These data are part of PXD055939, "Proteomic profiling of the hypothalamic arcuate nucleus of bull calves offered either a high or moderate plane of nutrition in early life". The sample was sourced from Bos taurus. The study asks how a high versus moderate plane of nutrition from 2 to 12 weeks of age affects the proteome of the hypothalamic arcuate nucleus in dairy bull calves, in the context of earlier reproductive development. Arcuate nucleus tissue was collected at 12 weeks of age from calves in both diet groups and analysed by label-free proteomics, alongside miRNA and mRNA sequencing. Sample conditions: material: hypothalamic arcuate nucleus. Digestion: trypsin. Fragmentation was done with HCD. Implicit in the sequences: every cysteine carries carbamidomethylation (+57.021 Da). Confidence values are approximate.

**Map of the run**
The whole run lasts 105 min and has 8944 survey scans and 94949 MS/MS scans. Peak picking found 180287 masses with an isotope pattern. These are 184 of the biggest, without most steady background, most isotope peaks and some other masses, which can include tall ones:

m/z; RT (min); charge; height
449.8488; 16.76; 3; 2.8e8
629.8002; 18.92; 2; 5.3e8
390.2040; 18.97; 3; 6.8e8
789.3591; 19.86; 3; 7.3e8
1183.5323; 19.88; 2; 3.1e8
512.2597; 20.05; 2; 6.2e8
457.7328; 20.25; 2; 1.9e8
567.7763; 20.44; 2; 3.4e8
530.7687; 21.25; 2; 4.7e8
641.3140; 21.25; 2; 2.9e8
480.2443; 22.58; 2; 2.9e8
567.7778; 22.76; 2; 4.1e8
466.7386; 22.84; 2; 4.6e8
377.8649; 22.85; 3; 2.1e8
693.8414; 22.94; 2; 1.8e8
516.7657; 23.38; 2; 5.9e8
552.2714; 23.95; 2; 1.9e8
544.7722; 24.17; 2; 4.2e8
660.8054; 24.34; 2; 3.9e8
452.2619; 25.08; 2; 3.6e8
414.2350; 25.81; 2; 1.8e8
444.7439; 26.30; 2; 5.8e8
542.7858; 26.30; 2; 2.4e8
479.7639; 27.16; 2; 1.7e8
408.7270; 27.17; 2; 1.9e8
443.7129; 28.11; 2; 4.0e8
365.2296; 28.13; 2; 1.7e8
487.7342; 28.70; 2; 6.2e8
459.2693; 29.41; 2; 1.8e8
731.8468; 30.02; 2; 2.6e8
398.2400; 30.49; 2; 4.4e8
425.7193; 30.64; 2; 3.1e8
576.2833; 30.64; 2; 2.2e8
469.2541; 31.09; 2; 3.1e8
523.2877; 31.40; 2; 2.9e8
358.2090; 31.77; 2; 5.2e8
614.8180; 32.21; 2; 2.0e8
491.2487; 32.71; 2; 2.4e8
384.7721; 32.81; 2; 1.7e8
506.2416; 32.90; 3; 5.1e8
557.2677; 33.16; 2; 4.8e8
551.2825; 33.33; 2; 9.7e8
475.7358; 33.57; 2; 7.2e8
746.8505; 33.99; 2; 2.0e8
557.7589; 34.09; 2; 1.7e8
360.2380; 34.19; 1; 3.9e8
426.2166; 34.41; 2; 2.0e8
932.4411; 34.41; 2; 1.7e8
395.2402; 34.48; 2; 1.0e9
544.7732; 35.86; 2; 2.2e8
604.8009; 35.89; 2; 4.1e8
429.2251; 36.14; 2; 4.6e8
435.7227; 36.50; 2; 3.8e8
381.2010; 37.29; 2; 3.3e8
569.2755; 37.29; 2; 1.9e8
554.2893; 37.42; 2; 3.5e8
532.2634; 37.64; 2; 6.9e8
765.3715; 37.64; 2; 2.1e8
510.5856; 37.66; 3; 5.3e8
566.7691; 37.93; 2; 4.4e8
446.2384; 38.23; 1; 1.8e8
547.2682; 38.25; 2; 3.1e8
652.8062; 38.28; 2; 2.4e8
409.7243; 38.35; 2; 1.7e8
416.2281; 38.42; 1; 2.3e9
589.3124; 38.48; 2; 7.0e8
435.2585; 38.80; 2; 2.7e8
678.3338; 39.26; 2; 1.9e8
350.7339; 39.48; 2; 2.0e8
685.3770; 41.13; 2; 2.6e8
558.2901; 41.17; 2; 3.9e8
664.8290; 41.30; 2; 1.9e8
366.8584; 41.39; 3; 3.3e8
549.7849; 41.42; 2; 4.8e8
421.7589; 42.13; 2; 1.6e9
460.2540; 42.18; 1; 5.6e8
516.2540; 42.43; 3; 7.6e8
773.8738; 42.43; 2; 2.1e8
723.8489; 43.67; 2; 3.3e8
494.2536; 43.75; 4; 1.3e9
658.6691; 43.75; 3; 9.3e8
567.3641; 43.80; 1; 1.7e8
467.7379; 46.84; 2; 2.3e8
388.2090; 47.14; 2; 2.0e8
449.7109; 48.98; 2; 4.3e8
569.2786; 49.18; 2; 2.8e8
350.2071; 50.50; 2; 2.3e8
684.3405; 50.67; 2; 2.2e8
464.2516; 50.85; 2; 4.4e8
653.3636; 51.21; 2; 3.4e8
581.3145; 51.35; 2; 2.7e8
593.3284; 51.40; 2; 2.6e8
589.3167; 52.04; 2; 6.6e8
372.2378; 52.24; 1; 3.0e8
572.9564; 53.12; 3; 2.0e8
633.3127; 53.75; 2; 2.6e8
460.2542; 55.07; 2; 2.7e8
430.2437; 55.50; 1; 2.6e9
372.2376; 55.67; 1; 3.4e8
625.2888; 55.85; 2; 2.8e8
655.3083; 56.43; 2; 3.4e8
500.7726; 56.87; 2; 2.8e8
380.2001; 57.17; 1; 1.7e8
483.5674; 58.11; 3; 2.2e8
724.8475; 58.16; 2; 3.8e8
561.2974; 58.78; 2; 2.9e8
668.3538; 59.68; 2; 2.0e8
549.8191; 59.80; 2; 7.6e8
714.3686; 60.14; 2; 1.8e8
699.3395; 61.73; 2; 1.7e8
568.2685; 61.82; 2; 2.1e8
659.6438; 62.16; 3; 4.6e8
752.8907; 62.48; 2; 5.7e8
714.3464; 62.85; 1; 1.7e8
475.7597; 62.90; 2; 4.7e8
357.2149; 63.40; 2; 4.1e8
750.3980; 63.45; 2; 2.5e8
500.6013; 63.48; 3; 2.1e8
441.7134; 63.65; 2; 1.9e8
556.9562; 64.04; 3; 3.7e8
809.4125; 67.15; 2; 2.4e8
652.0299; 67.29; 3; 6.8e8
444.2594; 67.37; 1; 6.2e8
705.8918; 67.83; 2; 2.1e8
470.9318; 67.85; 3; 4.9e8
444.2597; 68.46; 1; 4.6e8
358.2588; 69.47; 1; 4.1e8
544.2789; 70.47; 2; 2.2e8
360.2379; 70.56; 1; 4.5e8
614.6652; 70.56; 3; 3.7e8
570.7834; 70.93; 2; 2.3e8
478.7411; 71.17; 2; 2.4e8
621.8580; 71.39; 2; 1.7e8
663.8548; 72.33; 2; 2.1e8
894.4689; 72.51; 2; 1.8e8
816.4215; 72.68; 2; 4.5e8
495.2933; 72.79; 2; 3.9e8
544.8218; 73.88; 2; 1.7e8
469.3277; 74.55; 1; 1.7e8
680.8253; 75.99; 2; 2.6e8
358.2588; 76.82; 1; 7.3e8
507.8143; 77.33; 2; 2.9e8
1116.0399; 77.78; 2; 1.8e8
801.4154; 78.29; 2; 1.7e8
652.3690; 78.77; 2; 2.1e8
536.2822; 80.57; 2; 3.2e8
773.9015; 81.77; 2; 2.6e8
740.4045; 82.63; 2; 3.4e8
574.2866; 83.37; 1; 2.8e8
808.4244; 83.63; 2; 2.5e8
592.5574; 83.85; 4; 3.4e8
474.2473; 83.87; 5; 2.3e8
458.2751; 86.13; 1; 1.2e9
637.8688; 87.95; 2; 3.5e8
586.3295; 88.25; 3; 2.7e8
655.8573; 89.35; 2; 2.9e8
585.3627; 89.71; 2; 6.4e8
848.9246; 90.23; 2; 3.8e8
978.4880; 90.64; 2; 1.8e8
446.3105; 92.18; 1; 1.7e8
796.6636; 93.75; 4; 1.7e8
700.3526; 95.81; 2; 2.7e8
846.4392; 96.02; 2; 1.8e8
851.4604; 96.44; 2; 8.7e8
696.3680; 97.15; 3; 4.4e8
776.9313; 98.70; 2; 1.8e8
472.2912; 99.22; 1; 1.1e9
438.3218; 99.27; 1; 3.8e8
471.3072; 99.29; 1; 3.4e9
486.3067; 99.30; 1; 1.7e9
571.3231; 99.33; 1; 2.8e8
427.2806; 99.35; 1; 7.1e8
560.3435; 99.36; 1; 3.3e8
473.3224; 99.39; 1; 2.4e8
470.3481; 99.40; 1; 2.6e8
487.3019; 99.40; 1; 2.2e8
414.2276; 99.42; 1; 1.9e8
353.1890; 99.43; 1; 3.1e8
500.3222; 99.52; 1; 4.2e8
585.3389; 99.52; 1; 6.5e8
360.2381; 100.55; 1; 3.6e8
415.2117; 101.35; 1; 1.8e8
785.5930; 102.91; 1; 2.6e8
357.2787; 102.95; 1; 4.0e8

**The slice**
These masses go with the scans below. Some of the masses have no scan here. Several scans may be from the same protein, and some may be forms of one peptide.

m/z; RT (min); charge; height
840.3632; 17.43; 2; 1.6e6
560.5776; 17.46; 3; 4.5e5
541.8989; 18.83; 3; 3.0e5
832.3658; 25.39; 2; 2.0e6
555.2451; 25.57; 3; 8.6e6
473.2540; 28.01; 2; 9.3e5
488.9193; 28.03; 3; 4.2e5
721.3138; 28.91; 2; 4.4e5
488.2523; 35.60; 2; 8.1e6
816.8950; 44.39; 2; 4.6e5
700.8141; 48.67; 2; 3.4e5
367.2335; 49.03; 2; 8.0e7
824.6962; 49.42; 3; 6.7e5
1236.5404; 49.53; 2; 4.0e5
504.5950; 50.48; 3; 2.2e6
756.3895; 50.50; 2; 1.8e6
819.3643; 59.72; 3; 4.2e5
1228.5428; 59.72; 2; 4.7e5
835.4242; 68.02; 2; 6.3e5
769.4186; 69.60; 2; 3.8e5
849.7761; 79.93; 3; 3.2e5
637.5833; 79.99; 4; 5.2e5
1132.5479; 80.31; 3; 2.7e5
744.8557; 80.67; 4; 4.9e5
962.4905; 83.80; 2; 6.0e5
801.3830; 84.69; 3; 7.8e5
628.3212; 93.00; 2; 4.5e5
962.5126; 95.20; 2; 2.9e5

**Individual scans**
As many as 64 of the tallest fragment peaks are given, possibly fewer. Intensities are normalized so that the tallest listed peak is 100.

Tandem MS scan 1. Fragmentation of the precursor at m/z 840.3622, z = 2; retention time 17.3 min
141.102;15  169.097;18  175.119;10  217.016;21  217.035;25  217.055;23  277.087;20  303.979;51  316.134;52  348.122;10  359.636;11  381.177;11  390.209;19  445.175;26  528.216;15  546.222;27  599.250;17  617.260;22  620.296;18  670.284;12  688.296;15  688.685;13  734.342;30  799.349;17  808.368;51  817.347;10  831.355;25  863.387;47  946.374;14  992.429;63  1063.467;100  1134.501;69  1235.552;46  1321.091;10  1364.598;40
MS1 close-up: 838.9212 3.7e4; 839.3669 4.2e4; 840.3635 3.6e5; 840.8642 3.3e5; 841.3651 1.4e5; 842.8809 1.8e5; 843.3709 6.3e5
Assignments: 175.119 y1 +R; 390.209 y3 +QS; 620.296 y5 +TE; 734.342 y6 +N; 863.387 y7 +E; 992.429 y8 +E; 1063.467 y9 +A; 1134.501 y10 +A; 1235.552 y11 +T; 1364.598 y12 +E; 169.097 b2 +PA; 316.134 b3 +M(ox); 445.175 b4 +E; 546.222 b5 +T; 617.260 b6 +A; 688.296 b7 +A; 817.347 b8 +E; 946.374 b9 +E; 381.177 b4-CH4SO; 528.216 b5-H2O; 599.250 b6-H2O; 670.284 b7-H2O; 141.102 a2; 808.368 precursor-CH4SO++; 831.355 precursor-H2O++; 277.087 int M(ox)E; 348.122 int AM(ox)E
Possible peptides:
  PAM(ox)ETAAEENTEQSR: near certain

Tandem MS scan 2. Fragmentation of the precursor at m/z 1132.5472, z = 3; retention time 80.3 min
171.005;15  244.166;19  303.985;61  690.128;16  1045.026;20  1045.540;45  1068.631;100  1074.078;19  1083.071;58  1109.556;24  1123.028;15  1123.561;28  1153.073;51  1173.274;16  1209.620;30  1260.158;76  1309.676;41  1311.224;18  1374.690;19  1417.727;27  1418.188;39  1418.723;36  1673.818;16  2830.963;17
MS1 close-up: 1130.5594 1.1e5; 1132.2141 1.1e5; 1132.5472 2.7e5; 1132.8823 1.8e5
Assignments: 1045.026 y19++; 1109.556 y20++ +E; 1153.073 y21++ +S; 1209.620 y22++ +L; 1260.158 y23++ +T; 1309.676 y24++ +V; 1417.727 y26++ +SE
Possible peptides:
  SDTEQSEVTLSEPSILSSTSQFQAEPVEGRR picked at isotope +1: toss-up

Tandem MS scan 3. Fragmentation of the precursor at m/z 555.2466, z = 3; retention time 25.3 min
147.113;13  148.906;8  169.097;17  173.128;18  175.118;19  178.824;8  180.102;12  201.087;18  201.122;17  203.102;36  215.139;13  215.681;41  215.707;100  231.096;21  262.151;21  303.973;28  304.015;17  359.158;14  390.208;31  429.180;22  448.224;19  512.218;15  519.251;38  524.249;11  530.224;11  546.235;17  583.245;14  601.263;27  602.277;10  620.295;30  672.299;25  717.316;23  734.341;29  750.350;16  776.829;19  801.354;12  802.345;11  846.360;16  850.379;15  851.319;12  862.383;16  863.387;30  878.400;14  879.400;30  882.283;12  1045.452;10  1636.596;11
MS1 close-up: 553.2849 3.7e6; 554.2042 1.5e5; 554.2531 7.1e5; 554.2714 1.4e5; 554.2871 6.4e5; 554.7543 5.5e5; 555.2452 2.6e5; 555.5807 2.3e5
Compared with scan 1, the neutral mass is about 15.99 Da lighter. Shared peaks include scan 1's b2, y1, y3, y5, y6 and y7. Shifted by that mass: scan 1's b4 to 429.180, b5 to 530.224, b6 to 601.263, b7 to 672.299, b8 to 801.354.
Assignments: 175.118 y1 +R; 262.151 y2 +S; 390.208 y3 +Q; 519.251 y4 +E; 620.295 y5 +T; 734.341 y6 +N; 863.387 y7 +E; 169.097 b2 +PA; 429.180 b4 +ME; 530.224 b5 +T; 601.263 b6 +A; 672.299 b7 +A; 801.354 b8 +E; 717.316 y6-NH3; 359.158 y6-NH3++; 846.360 y7-NH3; 1045.452 y9-H2O; 512.218 b5-H2O; 583.245 b6-H2O; 201.087 int AE; 203.102 int ET-CO; 231.096 int ET
Possible peptides:
  PAMETAAEENTEQSR: near certain

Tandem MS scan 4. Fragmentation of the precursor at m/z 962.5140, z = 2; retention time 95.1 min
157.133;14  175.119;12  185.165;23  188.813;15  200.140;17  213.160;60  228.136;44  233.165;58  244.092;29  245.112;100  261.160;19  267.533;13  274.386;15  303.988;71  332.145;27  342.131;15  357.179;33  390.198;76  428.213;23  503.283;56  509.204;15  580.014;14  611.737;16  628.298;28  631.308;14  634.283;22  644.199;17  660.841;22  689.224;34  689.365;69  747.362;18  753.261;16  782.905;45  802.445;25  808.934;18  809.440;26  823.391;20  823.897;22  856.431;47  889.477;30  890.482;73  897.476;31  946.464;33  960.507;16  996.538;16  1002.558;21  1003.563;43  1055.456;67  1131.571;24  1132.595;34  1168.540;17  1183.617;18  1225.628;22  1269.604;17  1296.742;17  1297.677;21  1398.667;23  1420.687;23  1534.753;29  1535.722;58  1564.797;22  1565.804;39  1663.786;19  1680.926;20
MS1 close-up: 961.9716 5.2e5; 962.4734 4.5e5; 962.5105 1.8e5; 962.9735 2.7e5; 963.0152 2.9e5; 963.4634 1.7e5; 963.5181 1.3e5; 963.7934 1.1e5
Assignments: 245.112 y2 +PE; 332.145 y3 +S; 628.298 y6 +PAQ; 897.476 y8 +RL; 996.538 y9 +V; 1225.628 y11 +DN; 1564.797 y14 +PLE; 782.905 y14++; 856.431 y15++ +F; 213.160 b2 +LV; 1296.742 b11; 185.165 a2; 1565.804 y14 M+1
Possible peptides:
  LVFPLEDNVRLPAQSPE: near certain
Likely co-fragmented peptide: FLQDCQELSLWINEK/2 at m/z 961.97, with 261.160 b2; 390.198 y3; 503.283 y4; 689.365 y5; 802.445 y6; 889.477 y7; 1002.558 y8

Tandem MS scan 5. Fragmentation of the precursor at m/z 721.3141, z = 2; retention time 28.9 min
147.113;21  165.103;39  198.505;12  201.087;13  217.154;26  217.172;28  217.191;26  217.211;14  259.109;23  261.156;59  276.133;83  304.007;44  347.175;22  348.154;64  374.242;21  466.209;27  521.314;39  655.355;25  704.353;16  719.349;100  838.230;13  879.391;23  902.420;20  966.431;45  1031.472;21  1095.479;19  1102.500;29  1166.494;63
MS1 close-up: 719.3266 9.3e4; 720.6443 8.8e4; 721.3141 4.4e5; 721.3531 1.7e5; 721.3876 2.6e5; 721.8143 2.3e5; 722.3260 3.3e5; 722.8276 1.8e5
Assignments: 466.209 y4; 719.349 y7 +PGV; 879.391 y8 +C; 966.431 y9 +S; 1166.494 y11 +AE; 276.133 b2 +FQ; 347.175 b3 +A; 655.355 y7-CH4SO; 902.420 y9-CH4SO; 1102.500 y11-CH4SO; 259.109 b2-NH3; 201.087 int AE
Possible peptides:
  FQAESCPGVGM(ox)SR: near certain

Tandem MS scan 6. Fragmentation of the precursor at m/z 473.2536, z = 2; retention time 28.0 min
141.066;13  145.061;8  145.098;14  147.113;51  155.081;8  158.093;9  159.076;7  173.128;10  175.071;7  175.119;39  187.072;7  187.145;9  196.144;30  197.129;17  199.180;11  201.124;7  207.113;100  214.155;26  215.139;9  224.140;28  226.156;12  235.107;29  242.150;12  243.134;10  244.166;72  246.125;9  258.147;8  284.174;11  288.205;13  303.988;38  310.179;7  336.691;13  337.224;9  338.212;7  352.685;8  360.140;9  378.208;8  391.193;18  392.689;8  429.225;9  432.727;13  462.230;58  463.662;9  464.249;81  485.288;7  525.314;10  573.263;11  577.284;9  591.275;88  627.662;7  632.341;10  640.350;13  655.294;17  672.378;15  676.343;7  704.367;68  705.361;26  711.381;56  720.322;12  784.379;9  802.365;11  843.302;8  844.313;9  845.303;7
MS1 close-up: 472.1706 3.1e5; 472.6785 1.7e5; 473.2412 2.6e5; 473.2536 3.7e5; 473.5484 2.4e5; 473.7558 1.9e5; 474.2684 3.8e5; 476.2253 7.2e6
Assignments: 175.119 y1 +R; 391.193 y3 +SE; 462.230 y4 +A; 591.275 y5 +E; 704.367 y6 +I; 352.685 y6++; 242.150 b2 +QL; 158.093 y1-NH3; 573.263 y5-H2O; 224.140 b2-H2O; 337.224 b3-H2O; 338.212 b3-NH3; 214.155 a2; 464.249 precursor-H2O++
Possible peptides:
  QLIEASER: near certain

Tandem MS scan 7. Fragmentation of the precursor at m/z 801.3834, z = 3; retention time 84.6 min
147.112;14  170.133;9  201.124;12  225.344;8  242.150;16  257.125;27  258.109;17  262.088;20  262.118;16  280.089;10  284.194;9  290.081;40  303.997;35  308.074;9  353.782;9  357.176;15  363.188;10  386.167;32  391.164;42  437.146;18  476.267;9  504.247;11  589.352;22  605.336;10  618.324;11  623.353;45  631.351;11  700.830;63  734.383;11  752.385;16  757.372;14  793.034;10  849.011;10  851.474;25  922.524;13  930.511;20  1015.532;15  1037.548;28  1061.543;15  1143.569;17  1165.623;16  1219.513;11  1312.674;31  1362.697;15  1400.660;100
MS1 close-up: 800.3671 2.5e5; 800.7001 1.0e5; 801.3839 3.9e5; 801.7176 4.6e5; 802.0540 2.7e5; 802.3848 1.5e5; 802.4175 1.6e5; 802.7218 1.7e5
Assignments: 147.112 y1 +K; 623.353 y5; 752.385 y6 +E; 1143.569 y9 +EYV; 1400.660 y11 +PC; 700.830 y11++; 757.372 y12++ +L; 257.125 b3 +GAQ; 386.167 b4 +E; 605.336 y5-H2O; 734.383 y6-H2O; 258.109 int QE; 262.088 int CE-CO; 262.118 int FN; 290.081 int CE; 357.176 int NEL; 391.164 int FNE; 504.247 int EIFN
Possible peptides:
  GAQEIFNELPCEYVEPHELK: very likely

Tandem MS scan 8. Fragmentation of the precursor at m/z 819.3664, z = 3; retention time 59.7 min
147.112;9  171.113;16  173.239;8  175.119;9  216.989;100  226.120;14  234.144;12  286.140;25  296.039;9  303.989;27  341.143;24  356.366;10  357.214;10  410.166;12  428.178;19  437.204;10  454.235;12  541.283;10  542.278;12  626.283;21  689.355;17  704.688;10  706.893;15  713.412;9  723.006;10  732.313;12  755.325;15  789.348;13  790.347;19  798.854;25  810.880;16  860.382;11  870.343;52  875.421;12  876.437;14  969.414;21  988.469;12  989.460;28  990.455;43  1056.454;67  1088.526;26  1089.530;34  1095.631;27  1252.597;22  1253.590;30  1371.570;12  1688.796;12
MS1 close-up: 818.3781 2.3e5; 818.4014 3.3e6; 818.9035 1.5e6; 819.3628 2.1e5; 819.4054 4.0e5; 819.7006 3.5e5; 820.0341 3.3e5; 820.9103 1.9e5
Assignments: 147.112 y1 +K; 234.144 y2 +S; 454.235 y4 +GY; 626.283 y6 +GD; 755.325 y7 +E; 870.343 y8 +D; 969.414 y9 +V; 1056.454 y10 +S; 1371.570 y13 +DSI; 798.854 y15++ +PQ; 732.313 b6; 789.348 b7 +G; 860.382 b8 +A; 437.204 y4-NH3; 790.347 y15-NH3++; 226.120 int GAP; 341.143 int PQD; 428.178 int PQDS
Possible peptides:
  EEITMQGAPQDSISVDEGDGYSK: near certain

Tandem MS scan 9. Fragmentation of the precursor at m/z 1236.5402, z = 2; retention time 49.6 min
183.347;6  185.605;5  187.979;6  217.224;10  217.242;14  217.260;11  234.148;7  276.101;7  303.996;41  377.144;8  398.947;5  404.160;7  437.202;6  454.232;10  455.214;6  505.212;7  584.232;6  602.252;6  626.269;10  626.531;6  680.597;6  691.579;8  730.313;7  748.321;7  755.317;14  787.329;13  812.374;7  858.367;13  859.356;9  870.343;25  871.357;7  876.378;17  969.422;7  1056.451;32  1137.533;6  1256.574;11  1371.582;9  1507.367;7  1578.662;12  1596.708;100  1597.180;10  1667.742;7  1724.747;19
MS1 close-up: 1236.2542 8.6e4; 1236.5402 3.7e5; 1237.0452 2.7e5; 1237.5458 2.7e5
Against scan 8, the neutral mass is about 15.99 Da heavier. Shared peaks include scan 8's y2, y4, y6, y7, y8, y9, y10 and y13. Shifted by that mass: that scan's b8 to 876.378.
Assignments: 234.148 y2 +SK; 454.232 y4 +GY; 626.269 y6 +GD; 755.317 y7 +E; 870.343 y8 +D; 969.422 y9 +V; 1056.451 y10 +S; 1256.574 y12 +SI; 1371.582 y13 +D; 1596.708 y15 +PQ; 1667.742 y16 +A; 1724.747 y17 +G; 748.321 b6; 876.378 b8 +GA; 437.202 y4-NH3; 1578.662 y15-H2O; 455.214 b4-H2O; 602.252 b5-H2O; 730.313 b6-H2O; 787.329 b7-H2O; 858.367 b8-H2O; 859.356 b8-NH3; 276.101 int M(ox)Q; 404.160 int M(ox)QGA
Possible peptides:
  EEITM(ox)QGAPQDSISVDEGDGYSK: near certain

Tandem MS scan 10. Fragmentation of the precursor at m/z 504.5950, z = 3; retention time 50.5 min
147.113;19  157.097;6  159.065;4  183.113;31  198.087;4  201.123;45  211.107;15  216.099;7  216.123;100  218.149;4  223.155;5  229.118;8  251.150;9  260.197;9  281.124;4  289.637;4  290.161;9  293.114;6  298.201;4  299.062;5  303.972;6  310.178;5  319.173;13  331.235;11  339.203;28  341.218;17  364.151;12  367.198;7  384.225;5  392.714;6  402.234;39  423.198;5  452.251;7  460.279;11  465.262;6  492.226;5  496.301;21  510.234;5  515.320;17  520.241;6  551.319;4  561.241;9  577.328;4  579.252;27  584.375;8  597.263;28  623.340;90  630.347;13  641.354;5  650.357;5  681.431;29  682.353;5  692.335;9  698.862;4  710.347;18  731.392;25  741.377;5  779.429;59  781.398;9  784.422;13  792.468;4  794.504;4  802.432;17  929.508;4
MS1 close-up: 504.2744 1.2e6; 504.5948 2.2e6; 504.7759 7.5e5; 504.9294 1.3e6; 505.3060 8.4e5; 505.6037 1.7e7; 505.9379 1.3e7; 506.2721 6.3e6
Assignments: 147.113 y1 +K; 218.149 y2 +A; 402.234 y4 +PS; 515.320 y5 +L; 630.347 y6 +D; 731.392 y7 +T; 802.432 y8 +A; 251.150 b2 +HL; 423.198 b4 +GD; 510.234 b5 +S; 597.263 b6 +S; 710.347 b7 +L; 201.123 y2-NH3; 384.225 y4-H2O; 784.422 y8-H2O; 392.714 y8-H2O++; 290.161 b3-H2O; 492.226 b5-H2O; 579.252 b6-H2O; 692.335 b7-H2O; 223.155 a2; 682.353 a7
Possible peptides:
  HLGDSSLATDLPSAK: near certain
Likely co-fragmented peptide: EVGVYEALK/2 at m/z 504.27, with 229.118 b2; 260.197 y2; 331.235 y3; 460.279 y4; 623.340 y5; 779.429 y7

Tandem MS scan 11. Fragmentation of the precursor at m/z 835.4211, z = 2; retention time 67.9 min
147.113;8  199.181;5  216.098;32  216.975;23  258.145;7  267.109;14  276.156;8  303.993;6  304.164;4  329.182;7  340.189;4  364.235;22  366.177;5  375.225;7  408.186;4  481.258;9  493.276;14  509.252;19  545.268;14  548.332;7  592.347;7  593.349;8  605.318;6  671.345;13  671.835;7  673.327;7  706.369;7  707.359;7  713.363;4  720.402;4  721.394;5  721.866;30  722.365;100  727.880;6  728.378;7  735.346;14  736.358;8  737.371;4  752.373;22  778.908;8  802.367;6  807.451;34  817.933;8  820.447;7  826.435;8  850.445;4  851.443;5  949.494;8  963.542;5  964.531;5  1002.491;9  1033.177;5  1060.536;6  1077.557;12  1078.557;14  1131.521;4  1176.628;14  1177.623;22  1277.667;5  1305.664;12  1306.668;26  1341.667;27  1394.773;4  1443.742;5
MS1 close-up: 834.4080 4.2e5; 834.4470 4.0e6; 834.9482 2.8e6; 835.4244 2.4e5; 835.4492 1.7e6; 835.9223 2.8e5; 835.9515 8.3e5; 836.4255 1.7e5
Assignments: 545.268 y5; 673.327 y6 +Q; 802.367 y7 +E; 1002.491 y9 +SL; 1131.521 y10 +E; 1341.667 y12 +PL; 671.345 y12++; 727.880 y13++ +L; 216.098 b2 +SQ; 329.182 b3 +L; 851.443 b8-NH3; 728.378 y13++ M+1
Possible peptides:
  SQLPLESLEQPSRDA: near certain
Likely co-fragmented peptide: LLHEVQELTTEVEK/2 at m/z 834.45, with 147.113 y1; 276.156 y2; 364.235 b3; 375.225 y3; 493.276 b4; 592.347 b5; 605.318 y5; 720.402 b6

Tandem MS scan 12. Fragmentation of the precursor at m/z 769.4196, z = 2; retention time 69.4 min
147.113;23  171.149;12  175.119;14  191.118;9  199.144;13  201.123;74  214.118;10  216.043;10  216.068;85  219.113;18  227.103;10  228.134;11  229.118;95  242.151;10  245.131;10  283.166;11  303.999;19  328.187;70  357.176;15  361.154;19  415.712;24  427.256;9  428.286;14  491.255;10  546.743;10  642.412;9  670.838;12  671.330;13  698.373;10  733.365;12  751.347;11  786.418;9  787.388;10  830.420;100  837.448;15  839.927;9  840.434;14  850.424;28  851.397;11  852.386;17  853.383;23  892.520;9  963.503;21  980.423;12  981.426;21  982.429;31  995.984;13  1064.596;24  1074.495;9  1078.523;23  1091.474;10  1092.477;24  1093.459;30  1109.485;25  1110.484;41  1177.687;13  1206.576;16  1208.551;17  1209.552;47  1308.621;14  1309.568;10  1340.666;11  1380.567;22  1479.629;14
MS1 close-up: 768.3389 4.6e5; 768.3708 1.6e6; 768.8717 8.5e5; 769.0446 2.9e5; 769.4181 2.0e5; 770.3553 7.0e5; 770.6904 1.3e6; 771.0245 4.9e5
Assignments: 147.113 y1 +K; 428.286 y4 +PAL; 642.412 y6 +IT; 892.520 y8 +SY; 1064.596 y10 +TA; 1177.687 y11 +I; 214.118 b2 +VN; 361.154 b3 +M(ox); 733.365 b7
Possible peptides:
  VNM(ox)ITASYITPALK: very likely

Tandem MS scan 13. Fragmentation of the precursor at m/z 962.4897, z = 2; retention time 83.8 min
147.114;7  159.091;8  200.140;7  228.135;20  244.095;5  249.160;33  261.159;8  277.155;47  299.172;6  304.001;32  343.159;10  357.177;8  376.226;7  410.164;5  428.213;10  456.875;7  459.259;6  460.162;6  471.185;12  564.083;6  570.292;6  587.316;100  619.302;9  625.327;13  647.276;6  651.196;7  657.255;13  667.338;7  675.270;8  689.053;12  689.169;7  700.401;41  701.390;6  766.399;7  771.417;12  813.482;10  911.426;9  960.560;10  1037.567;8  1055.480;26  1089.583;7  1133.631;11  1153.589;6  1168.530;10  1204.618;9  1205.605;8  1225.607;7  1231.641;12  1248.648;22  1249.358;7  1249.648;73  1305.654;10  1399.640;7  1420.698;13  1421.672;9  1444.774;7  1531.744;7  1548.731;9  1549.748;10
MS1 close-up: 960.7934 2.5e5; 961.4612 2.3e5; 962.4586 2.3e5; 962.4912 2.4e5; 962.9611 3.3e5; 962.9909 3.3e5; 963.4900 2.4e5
Assignments: 147.114 y1 +K; 261.159 y2 +N; 587.316 y6; 700.401 y7 +L; 813.482 y8 +I; 960.560 y9 +F; 1089.583 y10 +E; 1204.618 y11 +D; 1305.654 y12 +T; 1420.698 y13 +D; 1548.731 y14 +Q; 277.155 b2 +YL; 376.226 b3 +V; 619.302 b5 +QD; 570.292 y6-NH3; 1531.744 y14-NH3; 249.160 a2; 200.140 int VQ-CO; 228.135 int VQ; 244.095 int QD
Possible peptides:
  YLVQDTDEFILPTGANK: near certain

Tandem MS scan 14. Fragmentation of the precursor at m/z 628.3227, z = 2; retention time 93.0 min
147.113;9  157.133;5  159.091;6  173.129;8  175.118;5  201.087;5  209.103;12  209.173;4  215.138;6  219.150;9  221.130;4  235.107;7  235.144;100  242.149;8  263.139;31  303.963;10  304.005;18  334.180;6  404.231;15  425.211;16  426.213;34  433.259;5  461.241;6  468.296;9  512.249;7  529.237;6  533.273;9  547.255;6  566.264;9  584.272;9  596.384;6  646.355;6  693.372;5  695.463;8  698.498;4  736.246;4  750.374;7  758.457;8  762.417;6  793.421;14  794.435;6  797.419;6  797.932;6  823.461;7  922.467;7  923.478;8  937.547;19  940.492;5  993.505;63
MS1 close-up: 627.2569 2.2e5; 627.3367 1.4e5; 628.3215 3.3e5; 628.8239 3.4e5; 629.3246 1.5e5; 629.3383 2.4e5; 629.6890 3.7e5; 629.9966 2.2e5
Assignments: 147.113 y1 +K; 404.231 y3 +WA; 533.273 y4 +E; 646.355 y5 +L; 793.421 y6 +F; 922.467 y7 +E; 993.505 y8 +A; 263.139 b2 +YV; 334.180 b3 +A; 235.144 a2; 201.087 int AE; 461.241 int AEFL; 159.091 imm W
Possible peptides:
  YVAEFLEWAK: near certain

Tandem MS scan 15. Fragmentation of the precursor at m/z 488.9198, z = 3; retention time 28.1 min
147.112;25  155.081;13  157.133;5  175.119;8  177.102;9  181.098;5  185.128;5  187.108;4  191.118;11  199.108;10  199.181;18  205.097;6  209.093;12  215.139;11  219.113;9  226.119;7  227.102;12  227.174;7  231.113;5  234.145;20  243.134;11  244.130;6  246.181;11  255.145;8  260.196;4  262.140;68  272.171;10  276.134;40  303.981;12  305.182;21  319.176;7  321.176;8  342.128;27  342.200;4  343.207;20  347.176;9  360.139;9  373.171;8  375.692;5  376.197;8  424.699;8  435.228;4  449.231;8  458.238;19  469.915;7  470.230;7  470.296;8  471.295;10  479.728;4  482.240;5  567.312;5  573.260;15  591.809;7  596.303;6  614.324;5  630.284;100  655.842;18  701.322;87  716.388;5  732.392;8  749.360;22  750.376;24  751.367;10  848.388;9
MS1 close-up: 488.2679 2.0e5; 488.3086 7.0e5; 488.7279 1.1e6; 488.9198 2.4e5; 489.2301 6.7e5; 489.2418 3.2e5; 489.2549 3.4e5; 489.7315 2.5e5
Assignments: 147.112 y1 +K; 234.145 y2 +S; 732.392 y6; 435.228 y7++ +H; 591.809 y10++ +ALE; 655.842 y12++ +GA; 469.915 y13+++ +P; 155.081 b2 +GP; 596.303 b7
Possible peptides:
  GPGAALEHQQEISK: very likely

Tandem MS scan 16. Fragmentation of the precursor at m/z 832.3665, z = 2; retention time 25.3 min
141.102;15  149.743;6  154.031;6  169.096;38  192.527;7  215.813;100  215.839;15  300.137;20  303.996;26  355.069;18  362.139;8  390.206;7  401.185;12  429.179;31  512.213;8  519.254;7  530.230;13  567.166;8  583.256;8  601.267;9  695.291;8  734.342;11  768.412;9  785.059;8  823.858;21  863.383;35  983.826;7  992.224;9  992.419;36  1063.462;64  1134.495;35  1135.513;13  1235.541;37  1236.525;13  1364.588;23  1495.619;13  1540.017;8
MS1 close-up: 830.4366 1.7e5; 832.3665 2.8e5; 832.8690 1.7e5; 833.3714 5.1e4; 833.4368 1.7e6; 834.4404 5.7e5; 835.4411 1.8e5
The same neutral mass as scan 3, in a different charge state and at about the same time. Shared peaks include scan 3's b2, b4, b5, b6, y3, y4, y6 and y7.
Assignments: 390.206 y3 +QSR; 519.254 y4 +E; 734.342 y6 +NT; 863.383 y7 +E; 992.419 y8 +E; 1063.462 y9 +A; 1134.495 y10 +A; 1235.541 y11 +T; 1364.588 y12 +E; 1495.619 y13 +M; 169.096 b2 +PA; 300.137 b3 +M; 429.179 b4 +E; 530.230 b5 +T; 601.267 b6 +A; 512.213 b5-H2O; 583.256 b6-H2O; 141.102 a2; 401.185 a4; 823.858 precursor-NH3++; 362.139 int MET
Possible peptides:
  PAMETAAEENTEQSR: near certain

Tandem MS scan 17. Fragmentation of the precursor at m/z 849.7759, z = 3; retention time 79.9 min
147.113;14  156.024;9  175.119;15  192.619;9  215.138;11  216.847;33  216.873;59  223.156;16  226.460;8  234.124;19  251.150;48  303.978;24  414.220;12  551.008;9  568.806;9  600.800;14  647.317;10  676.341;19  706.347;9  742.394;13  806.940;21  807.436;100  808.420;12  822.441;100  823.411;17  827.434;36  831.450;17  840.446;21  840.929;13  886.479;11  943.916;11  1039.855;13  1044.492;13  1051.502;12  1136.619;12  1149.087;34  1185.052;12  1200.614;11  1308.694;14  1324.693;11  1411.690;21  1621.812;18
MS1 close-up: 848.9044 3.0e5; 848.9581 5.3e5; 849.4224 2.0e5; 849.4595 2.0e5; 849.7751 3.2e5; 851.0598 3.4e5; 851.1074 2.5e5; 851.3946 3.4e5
Assignments: 175.119 y1 +R; 827.434 y7; 414.220 y7++; 1200.614 y10 +PFE; 600.800 y10++; 1411.690 y12 +PN; 706.347 y12++; 1621.812 y14 +PL; 1149.087 y20++; 251.150 b2 +LH; 676.341 b6; 1136.619 b10; 568.806 b10++; 223.156 a2
Possible peptides:
  LHPEAQHLPLPNPFEPGQEQLR: very likely

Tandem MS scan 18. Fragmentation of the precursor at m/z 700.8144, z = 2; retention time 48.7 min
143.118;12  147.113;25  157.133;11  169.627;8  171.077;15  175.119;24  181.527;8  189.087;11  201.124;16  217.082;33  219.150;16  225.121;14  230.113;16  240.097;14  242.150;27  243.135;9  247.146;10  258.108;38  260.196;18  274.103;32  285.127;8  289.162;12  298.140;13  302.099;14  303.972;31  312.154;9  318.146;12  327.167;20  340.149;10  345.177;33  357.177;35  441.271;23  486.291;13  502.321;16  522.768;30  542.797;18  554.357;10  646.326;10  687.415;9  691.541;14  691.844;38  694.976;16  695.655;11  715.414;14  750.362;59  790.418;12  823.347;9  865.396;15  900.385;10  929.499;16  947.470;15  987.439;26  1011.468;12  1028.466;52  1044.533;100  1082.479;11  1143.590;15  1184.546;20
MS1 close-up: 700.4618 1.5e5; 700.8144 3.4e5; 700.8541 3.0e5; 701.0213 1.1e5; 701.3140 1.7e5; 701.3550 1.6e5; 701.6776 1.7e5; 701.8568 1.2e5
Assignments: 147.113 y1 +K; 750.362 y6; 865.396 y7 +D; 1028.466 y8 +Y; 1184.546 y10 +GV; 217.082 b2 +TD; 274.103 b3 +G; 189.087 a2; 312.154 int DPV
Possible peptides:
  TDGVYDPVEYDK: near certain

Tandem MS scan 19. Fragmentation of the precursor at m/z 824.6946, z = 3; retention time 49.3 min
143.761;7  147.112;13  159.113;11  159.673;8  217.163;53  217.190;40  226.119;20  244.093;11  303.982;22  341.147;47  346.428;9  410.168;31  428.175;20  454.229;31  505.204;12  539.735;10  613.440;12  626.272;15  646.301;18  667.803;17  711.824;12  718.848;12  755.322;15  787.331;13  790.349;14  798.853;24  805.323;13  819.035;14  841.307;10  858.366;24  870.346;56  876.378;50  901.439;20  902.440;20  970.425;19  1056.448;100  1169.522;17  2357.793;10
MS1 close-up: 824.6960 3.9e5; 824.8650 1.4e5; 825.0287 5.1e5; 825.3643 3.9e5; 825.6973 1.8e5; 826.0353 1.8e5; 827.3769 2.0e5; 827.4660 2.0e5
The same neutral mass as scan 9, in a different charge state and at about the same time. The peaks in common include that scan's b8, y4, y6, y7, y8 and y10.
Assignments: 147.112 y1 +K; 454.229 y4 +GYS; 626.272 y6 +GD; 755.322 y7 +E; 870.346 y8 +D; 1056.448 y10 +SV; 1169.522 y11 +I; 798.853 y15++; 876.378 b8; 790.349 y15-NH3++; 787.331 b7-H2O; 858.366 b8-H2O; 226.119 int PQ; 244.093 int QD; 341.147 int PQD; 428.175 int PQDS
Possible peptides:
  EEITM(ox)QGAPQDSISVDEGDGYSK: very likely

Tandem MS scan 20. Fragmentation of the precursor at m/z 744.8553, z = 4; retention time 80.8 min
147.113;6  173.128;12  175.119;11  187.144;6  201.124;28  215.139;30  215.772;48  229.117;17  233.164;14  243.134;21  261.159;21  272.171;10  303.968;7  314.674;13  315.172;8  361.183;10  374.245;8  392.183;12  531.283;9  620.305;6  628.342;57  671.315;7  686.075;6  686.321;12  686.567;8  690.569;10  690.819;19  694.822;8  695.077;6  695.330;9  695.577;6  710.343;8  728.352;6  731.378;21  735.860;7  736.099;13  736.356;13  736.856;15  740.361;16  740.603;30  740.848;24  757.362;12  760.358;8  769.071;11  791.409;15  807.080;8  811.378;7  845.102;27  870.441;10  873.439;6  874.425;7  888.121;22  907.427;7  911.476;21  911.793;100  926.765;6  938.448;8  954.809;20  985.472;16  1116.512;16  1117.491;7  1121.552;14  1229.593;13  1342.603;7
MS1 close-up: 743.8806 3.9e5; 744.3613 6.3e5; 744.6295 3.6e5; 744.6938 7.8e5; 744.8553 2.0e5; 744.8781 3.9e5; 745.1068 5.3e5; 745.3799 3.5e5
Assignments: none made
Possible peptides: unassigned

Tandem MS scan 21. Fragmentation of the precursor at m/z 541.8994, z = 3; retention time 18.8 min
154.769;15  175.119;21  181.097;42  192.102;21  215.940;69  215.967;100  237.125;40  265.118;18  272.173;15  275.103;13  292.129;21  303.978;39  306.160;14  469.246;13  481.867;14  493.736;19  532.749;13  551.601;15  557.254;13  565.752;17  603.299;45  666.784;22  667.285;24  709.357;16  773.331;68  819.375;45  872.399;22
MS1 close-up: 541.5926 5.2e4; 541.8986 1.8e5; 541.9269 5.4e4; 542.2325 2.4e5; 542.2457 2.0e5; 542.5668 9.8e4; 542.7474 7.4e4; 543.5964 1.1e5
Assignments: 175.119 y1 +R; 306.160 y2 +M; 557.254 y4 +NH; 773.331 y6 +SE; 872.399 y7 +V; 565.752 y10++ +SGN; 666.784 y12++ +SD; 292.129 b2 +YQ; 275.103 b2-NH3; 667.285 y12++ M+1
Possible peptides:
  YQSDSGNVSENHMR: near certain

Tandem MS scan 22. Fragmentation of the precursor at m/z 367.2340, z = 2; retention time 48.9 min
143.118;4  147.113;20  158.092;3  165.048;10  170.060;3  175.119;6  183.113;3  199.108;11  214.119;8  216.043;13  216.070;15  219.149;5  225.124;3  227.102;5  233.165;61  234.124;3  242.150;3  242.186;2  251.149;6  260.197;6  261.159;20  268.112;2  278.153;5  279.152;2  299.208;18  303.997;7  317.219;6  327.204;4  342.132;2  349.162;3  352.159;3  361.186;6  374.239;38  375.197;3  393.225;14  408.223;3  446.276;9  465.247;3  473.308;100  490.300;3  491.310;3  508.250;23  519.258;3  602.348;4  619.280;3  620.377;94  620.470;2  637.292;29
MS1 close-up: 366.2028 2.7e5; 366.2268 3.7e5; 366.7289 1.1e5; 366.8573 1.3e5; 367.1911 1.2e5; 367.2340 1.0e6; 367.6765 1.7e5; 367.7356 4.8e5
Assignments: none made
Possible peptides: no reliable match

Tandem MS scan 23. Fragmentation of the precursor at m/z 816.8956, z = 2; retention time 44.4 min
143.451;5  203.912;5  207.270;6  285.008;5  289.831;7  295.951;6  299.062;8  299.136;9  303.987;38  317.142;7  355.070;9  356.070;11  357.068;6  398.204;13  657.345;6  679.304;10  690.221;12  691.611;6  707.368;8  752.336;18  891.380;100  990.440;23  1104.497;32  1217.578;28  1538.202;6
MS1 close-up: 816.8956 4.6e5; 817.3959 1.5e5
Assignments: 679.304 y6; 891.380 y8 +PD; 990.440 y9 +V; 1104.497 y10 +N; 1217.578 y11 +L; 317.142 b4; 299.136 b4-H2O; 398.204 b5-H2O
Possible peptides:
  ASGTVLNVPDTSDNSR: very likely

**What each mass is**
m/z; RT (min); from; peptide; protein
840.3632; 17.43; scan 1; PAM(ox)ETAAEENTEQSR; GPM6B
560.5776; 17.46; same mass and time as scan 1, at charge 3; PAM(ox)ETAAEENTEQSR; GPM6B
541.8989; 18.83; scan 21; YQSDSGNVSENHMR; CYP20A1
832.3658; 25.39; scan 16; PAMETAAEENTEQSR; GPM6B
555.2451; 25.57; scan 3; PAMETAAEENTEQSR; GPM6B
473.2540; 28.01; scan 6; QLIEASER; CDC42BPB
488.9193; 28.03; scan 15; GPGAALEHQQEISK; CDC42BPB
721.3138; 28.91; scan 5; FQAESCPGVGM(ox)SR; KIF1A
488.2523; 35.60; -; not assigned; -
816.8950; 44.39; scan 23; ASGTVLNVPDTSDNSR; CDC42BPB
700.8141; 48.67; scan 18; TDGVYDPVEYDK; AASS
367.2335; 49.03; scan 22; not assigned; -
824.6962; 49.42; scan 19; EEITM(ox)QGAPQDSISVDEGDGYSK; ANK2
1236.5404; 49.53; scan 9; EEITM(ox)QGAPQDSISVDEGDGYSK; ANK2
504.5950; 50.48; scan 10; HLGDSSLATDLPSAK; ANK2
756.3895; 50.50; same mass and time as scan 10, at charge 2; HLGDSSLATDLPSAK; ANK2
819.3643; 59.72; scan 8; EEITMQGAPQDSISVDEGDGYSK; ANK2
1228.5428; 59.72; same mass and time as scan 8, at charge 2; EEITMQGAPQDSISVDEGDGYSK; ANK2
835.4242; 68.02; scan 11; SQLPLESLEQPSRDA; CDC42BPB
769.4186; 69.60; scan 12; VNM(ox)ITASYITPALK; AASS
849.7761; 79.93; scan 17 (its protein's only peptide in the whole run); LHPEAQHLPLPNPFEPGQEQLR; CGREF1 (rests on one peptide)
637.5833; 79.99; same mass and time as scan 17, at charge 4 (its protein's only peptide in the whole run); LHPEAQHLPLPNPFEPGQEQLR; CGREF1 (rests on one peptide)
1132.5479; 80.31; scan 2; SDTEQSEVTLSEPSILSSTSQFQAEPVEGRR picked at isotope +1 (uncertain); ANK2, if the peptide is right
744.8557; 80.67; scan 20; not assigned; -
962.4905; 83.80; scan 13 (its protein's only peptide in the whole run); YLVQDTDEFILPTGANK; TIMM23 (rests on one peptide)
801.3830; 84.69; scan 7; GAQEIFNELPCEYVEPHELK; AASS
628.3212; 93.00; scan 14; YVAEFLEWAK; CDC42BPB
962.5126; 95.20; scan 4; LVFPLEDNVRLPAQSPE; SLC9A7

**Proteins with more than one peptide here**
- Scans 6, 11, 14, 15 and 23: 5 peptides of Serine/threonine-protein kinase MRCK beta (CDC42BPB, E1BP72). These scans cover residues 51-60, 548-555, 672-685, 1530-1545 and 1698-1712 of its 1712 residues.
- Scans 7, 12 and 18: 3 peptides of Alpha-aminoadipic semialdehyde synthase, mitochondrial (AASS, A8E657). These scans cover residues 230-249, 275-286 and 571-584 of its 926 residues.
- Scans 8, 9, 10 and 19: 2 peptides of Ankyrin 2 (ANK2, A0AAA9T728). These scans cover residues 3990-4012 and 4069-4083 of its 4179 residues. Scan 2 may belong here too.